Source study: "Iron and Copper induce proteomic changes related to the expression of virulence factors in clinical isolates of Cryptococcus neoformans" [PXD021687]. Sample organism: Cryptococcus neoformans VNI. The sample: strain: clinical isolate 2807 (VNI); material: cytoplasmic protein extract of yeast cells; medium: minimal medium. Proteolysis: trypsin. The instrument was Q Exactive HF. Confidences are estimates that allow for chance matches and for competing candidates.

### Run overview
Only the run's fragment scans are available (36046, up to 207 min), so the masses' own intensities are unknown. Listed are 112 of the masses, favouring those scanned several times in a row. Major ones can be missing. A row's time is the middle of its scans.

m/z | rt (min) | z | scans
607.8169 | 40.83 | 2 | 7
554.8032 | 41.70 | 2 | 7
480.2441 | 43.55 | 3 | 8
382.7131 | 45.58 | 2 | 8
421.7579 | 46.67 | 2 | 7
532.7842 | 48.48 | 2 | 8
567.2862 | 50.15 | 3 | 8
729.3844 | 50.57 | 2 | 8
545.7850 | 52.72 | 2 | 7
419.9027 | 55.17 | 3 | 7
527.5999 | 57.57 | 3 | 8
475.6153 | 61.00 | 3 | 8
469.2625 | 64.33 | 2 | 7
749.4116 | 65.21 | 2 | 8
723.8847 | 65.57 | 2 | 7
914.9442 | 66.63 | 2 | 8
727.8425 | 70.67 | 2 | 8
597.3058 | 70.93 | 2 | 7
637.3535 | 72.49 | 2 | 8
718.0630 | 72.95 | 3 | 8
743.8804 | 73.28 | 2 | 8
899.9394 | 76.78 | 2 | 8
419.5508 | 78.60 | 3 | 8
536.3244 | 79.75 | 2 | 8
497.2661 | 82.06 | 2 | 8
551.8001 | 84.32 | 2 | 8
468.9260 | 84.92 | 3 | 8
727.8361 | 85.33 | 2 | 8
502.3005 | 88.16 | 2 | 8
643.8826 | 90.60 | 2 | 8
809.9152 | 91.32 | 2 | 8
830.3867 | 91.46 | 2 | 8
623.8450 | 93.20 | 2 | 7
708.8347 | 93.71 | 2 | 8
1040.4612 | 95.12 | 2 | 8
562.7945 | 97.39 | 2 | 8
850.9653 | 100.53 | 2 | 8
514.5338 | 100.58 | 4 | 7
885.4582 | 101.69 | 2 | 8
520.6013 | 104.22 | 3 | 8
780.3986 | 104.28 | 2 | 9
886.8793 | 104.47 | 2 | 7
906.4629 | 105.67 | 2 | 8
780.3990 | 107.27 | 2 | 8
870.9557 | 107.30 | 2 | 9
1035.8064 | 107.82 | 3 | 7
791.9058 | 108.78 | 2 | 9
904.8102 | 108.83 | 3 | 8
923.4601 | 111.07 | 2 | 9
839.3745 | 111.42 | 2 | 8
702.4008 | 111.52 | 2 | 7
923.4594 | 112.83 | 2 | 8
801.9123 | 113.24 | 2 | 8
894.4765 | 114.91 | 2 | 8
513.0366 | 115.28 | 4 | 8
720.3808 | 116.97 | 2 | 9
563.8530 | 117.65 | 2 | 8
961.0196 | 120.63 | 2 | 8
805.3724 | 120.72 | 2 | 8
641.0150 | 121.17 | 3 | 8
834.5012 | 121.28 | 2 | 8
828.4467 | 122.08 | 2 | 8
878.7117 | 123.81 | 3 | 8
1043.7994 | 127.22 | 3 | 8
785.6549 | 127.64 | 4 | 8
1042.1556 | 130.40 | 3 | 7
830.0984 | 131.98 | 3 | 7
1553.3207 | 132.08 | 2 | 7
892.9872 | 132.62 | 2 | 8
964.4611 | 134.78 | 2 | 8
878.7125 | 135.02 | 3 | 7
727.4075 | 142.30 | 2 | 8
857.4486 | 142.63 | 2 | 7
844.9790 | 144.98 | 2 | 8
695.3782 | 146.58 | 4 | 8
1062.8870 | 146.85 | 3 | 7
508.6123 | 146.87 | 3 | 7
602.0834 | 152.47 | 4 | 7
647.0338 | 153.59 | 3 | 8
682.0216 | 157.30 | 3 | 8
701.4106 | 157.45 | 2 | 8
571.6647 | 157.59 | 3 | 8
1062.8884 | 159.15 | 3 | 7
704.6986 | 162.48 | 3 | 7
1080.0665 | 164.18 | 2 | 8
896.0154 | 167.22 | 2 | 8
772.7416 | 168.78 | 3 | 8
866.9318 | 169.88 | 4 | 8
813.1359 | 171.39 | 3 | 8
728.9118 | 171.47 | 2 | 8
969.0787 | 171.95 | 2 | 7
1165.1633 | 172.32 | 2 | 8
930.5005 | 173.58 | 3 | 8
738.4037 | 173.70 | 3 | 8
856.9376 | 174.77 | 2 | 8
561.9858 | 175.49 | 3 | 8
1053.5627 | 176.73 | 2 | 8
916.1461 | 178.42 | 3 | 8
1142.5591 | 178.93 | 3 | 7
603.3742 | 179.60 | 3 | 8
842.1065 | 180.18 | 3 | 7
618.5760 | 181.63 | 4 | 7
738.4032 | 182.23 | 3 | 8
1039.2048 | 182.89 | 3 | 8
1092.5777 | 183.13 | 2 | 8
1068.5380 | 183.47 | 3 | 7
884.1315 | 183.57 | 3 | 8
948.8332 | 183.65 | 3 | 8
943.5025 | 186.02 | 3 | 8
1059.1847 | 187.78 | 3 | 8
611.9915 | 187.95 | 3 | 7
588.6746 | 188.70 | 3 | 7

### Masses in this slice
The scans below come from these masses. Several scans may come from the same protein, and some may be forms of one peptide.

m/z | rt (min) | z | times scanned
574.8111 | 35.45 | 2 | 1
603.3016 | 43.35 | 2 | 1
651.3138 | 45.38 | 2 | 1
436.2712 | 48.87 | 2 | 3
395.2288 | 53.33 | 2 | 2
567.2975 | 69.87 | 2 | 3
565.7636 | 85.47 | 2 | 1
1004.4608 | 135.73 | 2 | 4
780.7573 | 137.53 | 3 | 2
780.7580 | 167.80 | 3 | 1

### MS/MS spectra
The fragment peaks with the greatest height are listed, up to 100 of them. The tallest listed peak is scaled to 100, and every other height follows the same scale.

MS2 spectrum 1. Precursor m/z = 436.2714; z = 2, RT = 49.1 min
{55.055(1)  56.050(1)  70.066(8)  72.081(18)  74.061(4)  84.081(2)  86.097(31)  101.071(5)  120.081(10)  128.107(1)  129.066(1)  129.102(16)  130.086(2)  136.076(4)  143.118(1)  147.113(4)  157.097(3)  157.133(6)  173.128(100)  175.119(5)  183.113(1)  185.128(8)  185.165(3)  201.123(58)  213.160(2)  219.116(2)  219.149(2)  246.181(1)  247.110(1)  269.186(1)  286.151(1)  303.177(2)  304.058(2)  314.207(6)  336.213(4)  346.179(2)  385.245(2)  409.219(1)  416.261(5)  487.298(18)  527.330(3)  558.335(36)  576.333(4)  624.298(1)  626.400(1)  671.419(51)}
Suggested sequence: TVIAALQR
Posterior probability: 0.99
Fragment ions: y1 (175.12), y2 (303.18), y3 (416.26), y4 (487.30), y5 (558.34), y6 (671.42), y6^2 (336.21), b2 (201.12), b3 (314.21), b4 (385.25), y2-NH3 (286.15), b2-H2O (183.11), a1 (74.06), a2 (173.13), int IA-CO (157.13), int IA (185.13), int VI-CO (185.17), int VI (213.16), imm(V) (72.08), imm(L/I) (86.10), imm(Q) (101.07)

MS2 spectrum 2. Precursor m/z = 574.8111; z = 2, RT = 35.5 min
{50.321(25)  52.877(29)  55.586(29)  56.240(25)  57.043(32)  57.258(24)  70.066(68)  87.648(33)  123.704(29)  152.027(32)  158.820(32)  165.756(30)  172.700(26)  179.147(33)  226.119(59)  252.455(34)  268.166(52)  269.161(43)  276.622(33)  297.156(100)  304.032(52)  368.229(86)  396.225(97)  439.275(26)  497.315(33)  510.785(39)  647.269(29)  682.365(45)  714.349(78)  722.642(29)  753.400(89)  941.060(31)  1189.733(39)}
Suggested sequence: AGPAVADAALHR
Posterior probability: 0.90
Fragment ions: y6 (682.37), y7 (753.40), y10^2 (510.79), b3 (226.12), b4 (297.16), b5 (396.23), a4 (269.16), a5 (368.23), int PAV (268.17), imm(P) (70.07)

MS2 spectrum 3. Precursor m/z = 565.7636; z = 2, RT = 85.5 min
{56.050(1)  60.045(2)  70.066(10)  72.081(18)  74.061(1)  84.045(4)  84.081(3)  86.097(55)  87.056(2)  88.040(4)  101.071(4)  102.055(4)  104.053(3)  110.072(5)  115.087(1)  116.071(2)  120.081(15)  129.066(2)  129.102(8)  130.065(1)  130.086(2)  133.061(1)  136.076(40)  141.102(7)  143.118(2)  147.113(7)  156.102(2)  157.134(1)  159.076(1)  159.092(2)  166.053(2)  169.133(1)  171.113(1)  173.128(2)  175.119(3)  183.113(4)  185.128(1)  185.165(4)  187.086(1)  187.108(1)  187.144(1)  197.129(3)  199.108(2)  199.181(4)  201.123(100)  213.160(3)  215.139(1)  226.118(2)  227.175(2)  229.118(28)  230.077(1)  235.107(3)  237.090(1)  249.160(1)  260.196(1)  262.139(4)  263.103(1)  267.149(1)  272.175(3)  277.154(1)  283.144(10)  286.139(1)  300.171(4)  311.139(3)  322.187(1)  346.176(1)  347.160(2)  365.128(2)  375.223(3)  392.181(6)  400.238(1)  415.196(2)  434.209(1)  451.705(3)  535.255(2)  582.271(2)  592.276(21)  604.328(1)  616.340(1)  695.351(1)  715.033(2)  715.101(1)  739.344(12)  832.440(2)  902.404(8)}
Suggested sequence: DIYFGC(+57.02)LDK
Posterior probability: 0.99
Fragment ions: y1 (147.11), y2 (262.14), y3 (375.22), y4 (535.26), y5 (592.28), y6 (739.34), y7 (902.40), y7^2 (451.71), b2 (229.12), b3 (392.18), y1-H2O (129.10), y1-NH3 (130.09), a1 (88.04), a2 (201.12), int IY-CO (249.16), int IY (277.15), int YF-CO (283.14), int YF (311.14), int FGC(+57.02) (365.13), imm(K-NH3) (84.08), imm(L/I) (86.10), imm(F) (120.08), imm(Y) (136.08)

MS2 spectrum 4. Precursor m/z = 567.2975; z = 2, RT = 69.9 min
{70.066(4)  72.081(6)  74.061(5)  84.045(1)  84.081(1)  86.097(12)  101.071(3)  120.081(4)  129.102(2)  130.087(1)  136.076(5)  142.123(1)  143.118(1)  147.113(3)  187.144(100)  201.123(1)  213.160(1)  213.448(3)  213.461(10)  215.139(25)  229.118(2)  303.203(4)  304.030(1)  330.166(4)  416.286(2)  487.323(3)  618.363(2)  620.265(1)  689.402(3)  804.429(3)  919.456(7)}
Suggested sequence: TIDDAMALGVK
Posterior probability: 0.99
Fragment ions: y1 (147.11), y3 (303.20), y4 (416.29), y5 (487.32), y6 (618.36), y7 (689.40), y8 (804.43), y9 (919.46), b2 (215.14), b3 (330.17), y1-H2O (129.10), y1-NH3 (130.09), a1 (74.06), a2 (187.14), int ID-CO (201.12), int ID (229.12), imm(V) (72.08), imm(K-NH3) (84.08), imm(L/I) (86.10)

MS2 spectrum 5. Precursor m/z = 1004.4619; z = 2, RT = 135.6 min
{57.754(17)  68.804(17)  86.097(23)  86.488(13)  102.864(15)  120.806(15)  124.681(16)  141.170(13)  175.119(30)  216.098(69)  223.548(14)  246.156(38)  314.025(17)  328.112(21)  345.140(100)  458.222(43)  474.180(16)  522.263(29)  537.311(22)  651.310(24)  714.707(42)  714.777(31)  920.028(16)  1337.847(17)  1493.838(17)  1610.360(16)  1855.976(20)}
Suggested sequence: TNELEDQLEADVEEFAR
Posterior probability: 0.90
Fragment ions: y1 (175.12), y2 (246.16), y4 (522.26), y5 (651.31), b2 (216.10), b3 (345.14), b4 (458.22), b3-NH3 (328.11), imm(L/I) (86.10)

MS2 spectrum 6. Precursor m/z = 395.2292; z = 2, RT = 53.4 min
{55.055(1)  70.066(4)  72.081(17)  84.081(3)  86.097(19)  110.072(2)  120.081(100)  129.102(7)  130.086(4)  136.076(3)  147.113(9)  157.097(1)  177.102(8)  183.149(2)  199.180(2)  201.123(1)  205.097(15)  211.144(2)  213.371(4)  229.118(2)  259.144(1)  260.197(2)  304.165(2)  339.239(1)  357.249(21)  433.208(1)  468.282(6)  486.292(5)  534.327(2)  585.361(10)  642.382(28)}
Suggested sequence: FGVEPLK
Posterior probability: 0.99
Fragment ions: y1 (147.11), y2 (260.20), y3 (357.25), y4 (486.29), y5 (585.36), y6 (642.38), b2 (205.10), b3 (304.17), b4 (433.21), y1-H2O (129.10), y1-NH3 (130.09), y3-H2O (339.24), y4-H2O (468.28), a2 (177.10), int GV (157.10), int PL-CO (183.15), int VE-CO (201.12), int PL (211.14), int VE (229.12), imm(P) (70.07), imm(V) (72.08), imm(K-NH3) (84.08), imm(L/I) (86.10), imm(F) (120.08)

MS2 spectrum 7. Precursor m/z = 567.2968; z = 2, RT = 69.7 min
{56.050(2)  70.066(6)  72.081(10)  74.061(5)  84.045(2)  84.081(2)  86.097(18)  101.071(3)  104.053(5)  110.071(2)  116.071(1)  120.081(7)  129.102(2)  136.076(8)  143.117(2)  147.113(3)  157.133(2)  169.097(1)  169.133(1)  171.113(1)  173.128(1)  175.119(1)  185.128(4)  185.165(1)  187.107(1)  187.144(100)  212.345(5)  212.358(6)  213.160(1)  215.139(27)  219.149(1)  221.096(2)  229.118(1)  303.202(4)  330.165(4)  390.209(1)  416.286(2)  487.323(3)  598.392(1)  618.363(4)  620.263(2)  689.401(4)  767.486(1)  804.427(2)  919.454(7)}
The same precursor as scan 4 and at about the same time. Recurring here: that scan's y1, y3, y4, y5, y6, y7, y8 and y9.
Suggested sequence: TIDDAMALGVK
Posterior probability: 0.99
Fragment ions: y1 (147.11), y3 (303.20), y4 (416.29), y5 (487.32), y6 (618.36), y7 (689.40), y8 (804.43), y9 (919.45), b2 (215.14), b3 (330.17), y1-H2O (129.10), a1 (74.06), a2 (187.14), int LG-CO (143.12), int AL-CO (157.13), int LG (171.11), int AL (185.13), int ID (229.12), imm(V) (72.08), imm(K-NH3) (84.08), imm(L/I) (86.10), imm(M) (104.05)

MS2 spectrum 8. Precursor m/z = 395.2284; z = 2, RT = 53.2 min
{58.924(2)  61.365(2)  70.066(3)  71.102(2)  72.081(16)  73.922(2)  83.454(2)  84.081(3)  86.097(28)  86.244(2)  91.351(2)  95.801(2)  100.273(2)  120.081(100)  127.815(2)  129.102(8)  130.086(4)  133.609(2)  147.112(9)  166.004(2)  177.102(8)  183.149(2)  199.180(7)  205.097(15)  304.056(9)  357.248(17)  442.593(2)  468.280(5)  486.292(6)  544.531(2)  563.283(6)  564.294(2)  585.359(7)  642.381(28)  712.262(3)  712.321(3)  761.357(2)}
Same precursor as scan 6 and at about the same time. Shared peaks include scan 6's b2, y1, y3, y4, y5 and y6.
Suggested sequence: FGVEPLK
Posterior probability: 0.99
Fragment ions: y1 (147.11), y3 (357.25), y4 (486.29), y5 (585.36), y6 (642.38), b2 (205.10), y1-H2O (129.10), y1-NH3 (130.09), y4-H2O (468.28), a2 (177.10), imm(P) (70.07), imm(V) (72.08), imm(K-NH3) (84.08), imm(L/I) (86.10), imm(F) (120.08)

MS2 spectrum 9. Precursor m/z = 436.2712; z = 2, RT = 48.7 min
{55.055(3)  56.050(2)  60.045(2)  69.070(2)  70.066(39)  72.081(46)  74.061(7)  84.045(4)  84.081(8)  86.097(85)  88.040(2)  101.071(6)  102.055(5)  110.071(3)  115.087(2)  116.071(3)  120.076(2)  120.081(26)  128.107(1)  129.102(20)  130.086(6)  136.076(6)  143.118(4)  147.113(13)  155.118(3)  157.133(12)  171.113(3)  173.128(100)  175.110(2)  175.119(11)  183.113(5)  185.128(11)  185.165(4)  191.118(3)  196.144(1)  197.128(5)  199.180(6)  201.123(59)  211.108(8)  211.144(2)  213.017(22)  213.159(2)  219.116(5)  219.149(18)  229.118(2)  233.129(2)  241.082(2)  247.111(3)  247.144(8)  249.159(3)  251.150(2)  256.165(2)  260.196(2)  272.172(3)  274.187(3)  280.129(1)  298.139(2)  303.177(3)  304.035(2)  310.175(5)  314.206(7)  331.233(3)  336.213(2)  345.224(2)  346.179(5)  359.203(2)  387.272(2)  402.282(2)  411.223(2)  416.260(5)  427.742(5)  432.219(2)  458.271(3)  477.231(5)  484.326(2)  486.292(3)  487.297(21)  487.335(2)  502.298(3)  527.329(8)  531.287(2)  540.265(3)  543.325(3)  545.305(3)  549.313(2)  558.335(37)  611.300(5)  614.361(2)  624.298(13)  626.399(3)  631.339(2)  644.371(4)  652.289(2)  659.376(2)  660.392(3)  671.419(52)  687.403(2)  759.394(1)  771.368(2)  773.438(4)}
Same precursor as scan 1 and at about the same time. The peaks in common include that scan's b3, y1, y2, y3, y4, y5, y6 and y6^2.
Suggested sequence: TVIAALQR
Posterior probability: 0.99
Fragment ions: y1 (175.12), y2 (303.18), y3 (416.26), y4 (487.30), y5 (558.34), y6 (671.42), y6^2 (336.21), b2 (201.12), b3 (314.21), b2-H2O (183.11), a1 (74.06), a2 (173.13), int IA-CO (157.13), int IA (185.13), int VI-CO (185.17), int VI (213.16), int IAA (256.17), imm(V) (72.08), imm(Q-NH3) (84.05), imm(L/I) (86.10), imm(Q) (101.07)

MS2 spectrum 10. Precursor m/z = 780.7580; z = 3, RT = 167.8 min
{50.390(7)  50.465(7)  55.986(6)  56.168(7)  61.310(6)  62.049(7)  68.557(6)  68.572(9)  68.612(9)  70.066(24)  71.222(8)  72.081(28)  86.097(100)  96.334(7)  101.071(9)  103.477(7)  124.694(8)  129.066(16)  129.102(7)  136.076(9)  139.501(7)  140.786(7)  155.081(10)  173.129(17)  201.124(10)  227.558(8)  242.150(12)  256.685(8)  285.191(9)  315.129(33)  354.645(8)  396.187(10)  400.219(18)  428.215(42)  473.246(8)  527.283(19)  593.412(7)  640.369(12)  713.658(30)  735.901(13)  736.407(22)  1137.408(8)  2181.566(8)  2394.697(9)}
Suggested sequence: GAADIVLTEPGLSTIVHAIYGSR
Posterior probability: 0.90
Fragment ions: y14^2 (735.90), b2 (129.07), b4 (315.13), b5 (428.22), b6 (527.28), b7 (640.37), a2 (101.07), a5 (400.22), int PG (155.08), int LS-CO (173.13), int LS (201.12), imm(P) (70.07), imm(V) (72.08), imm(L/I) (86.10), imm(Y) (136.08), y14^2 iso1 (736.41)

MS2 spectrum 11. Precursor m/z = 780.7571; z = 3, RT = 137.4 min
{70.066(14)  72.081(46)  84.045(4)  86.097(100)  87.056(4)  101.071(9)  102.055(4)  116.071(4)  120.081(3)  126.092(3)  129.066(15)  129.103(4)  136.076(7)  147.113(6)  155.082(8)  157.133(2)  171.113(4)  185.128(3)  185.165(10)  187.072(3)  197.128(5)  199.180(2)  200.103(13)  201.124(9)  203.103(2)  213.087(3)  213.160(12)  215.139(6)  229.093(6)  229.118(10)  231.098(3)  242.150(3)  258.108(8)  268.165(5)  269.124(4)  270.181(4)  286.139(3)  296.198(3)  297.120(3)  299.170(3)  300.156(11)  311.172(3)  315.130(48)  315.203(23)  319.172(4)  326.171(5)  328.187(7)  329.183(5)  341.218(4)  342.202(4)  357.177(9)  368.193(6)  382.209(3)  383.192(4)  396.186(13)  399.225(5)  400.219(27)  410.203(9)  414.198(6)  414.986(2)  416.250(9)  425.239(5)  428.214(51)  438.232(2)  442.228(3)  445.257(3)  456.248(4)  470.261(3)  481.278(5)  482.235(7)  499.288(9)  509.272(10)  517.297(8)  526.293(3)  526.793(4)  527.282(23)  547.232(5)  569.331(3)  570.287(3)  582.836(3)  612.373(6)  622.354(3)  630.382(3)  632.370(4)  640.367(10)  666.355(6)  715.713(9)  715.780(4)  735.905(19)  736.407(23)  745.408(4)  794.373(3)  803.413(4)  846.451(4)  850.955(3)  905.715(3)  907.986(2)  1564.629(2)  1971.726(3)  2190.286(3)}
The same precursor as scan 10, but 30 min earlier. Shared peaks include that scan's b2, b4, b5, b6, b7 and y14^2.
Suggested sequence: GAADIVLTEPGLSTIVHAIYGSR
Posterior probability: 0.99
Fragment ions: y3 (319.17), y4 (482.24), y6 (666.36), y7 (803.41), y14^2 (735.91), y16^2 (850.96), b2 (129.07), b3 (200.10), b4 (315.13), b5 (428.21), b6 (527.28), b7 (640.37), b4-H2O (297.12), b5-H2O (410.20), b6-H2O (509.27), b7-H2O (622.35), a2 (101.07), a5 (400.22), a6 (499.29), a7 (612.37), int PG (155.08), int AI-CO (157.13), int GL (171.11), int AI (185.13), int IV-CO (185.17), int AD (187.07), int LT-H2O (197.13), int LS (201.12), int TE-CO (203.10), int TE-H2O (213.09), int IV (213.16), int LT (215.14), int DI (229.12), int TE (231.10), int AAD (258.11), int PGL (268.17), int ADI (300.16), int DIV (328.19), int ADIV (399.23), int PGLST (456.25), int PGLSTI (569.33), imm(P) (70.07), imm(V) (72.08), imm(E-H2O) (84.05), imm(L/I) (86.10), imm(E) (102.06), imm(Y) (136.08), y14^2 iso1 (736.41)

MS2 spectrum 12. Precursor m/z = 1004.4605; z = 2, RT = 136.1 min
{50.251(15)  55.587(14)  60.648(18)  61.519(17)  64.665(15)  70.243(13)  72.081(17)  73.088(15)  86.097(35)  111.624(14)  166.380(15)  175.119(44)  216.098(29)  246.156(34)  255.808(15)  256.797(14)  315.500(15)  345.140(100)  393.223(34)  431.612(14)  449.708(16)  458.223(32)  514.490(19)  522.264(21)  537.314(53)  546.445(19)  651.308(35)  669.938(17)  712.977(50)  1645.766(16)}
The same precursor as scan 5 and at about the same time. Shared peaks include that scan's b2, b3, b4, y1, y2, y4 and y5.
Suggested sequence: TNELEDQLEADVEEFAR
Posterior probability: 0.99
Fragment ions: y1 (175.12), y2 (246.16), y3 (393.22), y4 (522.26), y5 (651.31), b2 (216.10), b3 (345.14), b4 (458.22), y14-H2O (1645.77), imm(V) (72.08), imm(L/I) (86.10)

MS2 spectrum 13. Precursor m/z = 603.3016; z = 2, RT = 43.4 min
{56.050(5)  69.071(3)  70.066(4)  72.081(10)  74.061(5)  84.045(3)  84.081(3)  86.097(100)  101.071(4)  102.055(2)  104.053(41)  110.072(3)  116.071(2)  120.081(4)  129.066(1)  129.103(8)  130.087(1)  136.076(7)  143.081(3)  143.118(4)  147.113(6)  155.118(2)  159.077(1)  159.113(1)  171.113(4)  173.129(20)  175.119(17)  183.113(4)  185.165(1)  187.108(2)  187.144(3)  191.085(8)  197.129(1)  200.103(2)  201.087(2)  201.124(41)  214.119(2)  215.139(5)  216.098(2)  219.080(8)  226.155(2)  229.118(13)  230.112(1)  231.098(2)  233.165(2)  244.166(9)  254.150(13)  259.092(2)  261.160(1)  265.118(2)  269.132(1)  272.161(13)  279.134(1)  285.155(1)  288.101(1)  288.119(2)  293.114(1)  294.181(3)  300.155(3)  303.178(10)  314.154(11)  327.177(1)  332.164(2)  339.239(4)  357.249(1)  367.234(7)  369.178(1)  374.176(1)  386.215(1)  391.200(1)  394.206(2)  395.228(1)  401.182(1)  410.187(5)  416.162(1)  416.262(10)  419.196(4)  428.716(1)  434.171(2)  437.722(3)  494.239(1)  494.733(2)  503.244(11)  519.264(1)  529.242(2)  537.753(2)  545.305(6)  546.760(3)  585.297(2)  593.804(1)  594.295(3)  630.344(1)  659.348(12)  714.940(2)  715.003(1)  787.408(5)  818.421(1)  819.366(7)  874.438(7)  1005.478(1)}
Suggested sequence: ISMSQNELQR
Posterior probability: 0.99
Fragment ions: y1 (175.12), y2 (303.18), y3 (416.26), y4 (545.31), y5 (659.35), y6 (787.41), y6^2 (394.21), y7 (874.44), y7^2 (437.72), y8 (1005.48), y8^2 (503.24), y9^2 (546.76), b2 (201.12), b3 (332.16), b4 (419.20), y7-H2O^2 (428.72), y8-H2O^2 (494.24), y8-NH3^2 (494.73), y9-H2O^2 (537.75), b2-H2O (183.11), b3-H2O (314.15), b4-H2O (401.18), b5-H2O (529.24), a2 (173.13), a4 (391.20), parent-H2O^2 (594.30), int SM-CO (191.09), int SQ (216.10), int SM (219.08), int SMSQ (434.17), imm(E-H2O) (84.05), imm(L/I) (86.10), imm(Q) (101.07), imm(E) (102.06), imm(M) (104.05)
Further peaks fit a co-eluting peptide: LDASSTGESIPK, charge 2, m/z 602.80; its peaks: y1 (147.11), b2 (229.12), y2 (244.17), b3 (300.16), y3 (357.25), y6 (630.34), y8 (818.42)

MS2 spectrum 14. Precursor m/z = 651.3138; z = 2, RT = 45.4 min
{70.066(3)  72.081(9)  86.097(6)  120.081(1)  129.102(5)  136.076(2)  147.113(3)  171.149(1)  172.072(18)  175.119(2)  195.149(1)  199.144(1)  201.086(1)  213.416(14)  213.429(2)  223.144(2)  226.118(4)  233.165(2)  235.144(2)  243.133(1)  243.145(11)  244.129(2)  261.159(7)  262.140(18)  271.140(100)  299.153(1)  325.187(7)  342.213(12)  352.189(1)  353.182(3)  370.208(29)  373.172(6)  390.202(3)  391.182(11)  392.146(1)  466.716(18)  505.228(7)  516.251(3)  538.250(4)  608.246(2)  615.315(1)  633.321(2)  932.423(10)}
Suggested sequence: GNVVPGGIC(+57.02)SGER
Posterior probability: 0.90
Fragment ions: y1 (175.12), y5 (608.25), y9 (932.42), y9^2 (466.72), y10^2 (516.25), b2 (172.07), b3 (271.14), b4 (370.21), b4-NH3 (353.18), a3 (243.15), a4 (342.21), int VV-CO (171.15), int VV (199.14), int PGGI (325.19), imm(P) (70.07), imm(V) (72.08), imm(L/I) (86.10)

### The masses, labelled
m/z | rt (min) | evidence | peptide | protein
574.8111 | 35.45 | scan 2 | AGPAVADAALHR | Plasma membrane ATPase (J9VWK6)
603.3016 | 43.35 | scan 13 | ISMSQNELQR | Plasma membrane ATPase (J9VWK6)
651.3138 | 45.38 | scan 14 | GNVVPGGIC(+57.02)SGER | Cytochrome c oxidase assembly factor 6 (J9VK19)
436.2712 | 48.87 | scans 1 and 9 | TVIAALQR | Plasma membrane ATPase (J9VWK6)
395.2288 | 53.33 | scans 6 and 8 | FGVEPLK | Plasma membrane ATPase (J9VWK6)
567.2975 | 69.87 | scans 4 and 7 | TIDDAMALGVK | Plasma membrane ATPase (J9VWK6)
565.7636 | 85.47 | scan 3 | DIYFGC(+57.02)LDK | Cytochrome c oxidase assembly factor 6 (J9VK19)
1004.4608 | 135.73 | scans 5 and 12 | TNELEDQLEADVEEFAR | Plasma membrane ATPase (J9VWK6)
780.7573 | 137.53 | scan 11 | GAADIVLTEPGLSTIVHAIYGSR | Plasma membrane ATPase (J9VWK6)
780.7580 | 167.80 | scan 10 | GAADIVLTEPGLSTIVHAIYGSR | Plasma membrane ATPase (J9VWK6)

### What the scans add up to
- Scans 1, 2, 4, 5, 6, 7, 8, 9, 10, 11, 12 and 13: 7 peptides of Plasma membrane ATPase (CNAG_06400, J9VWK6). These scans cover residues 507-523, 567-577, 684-706, 811-817, 914-921, 927-938 and 967-976 of its 998 residues.
- Scans 3 and 14: 2 peptides of Cytochrome c oxidase assembly factor 6 (CNAG_02905, J9VK19). These scans cover residues 32-40 and 56-68 of its 121 residues.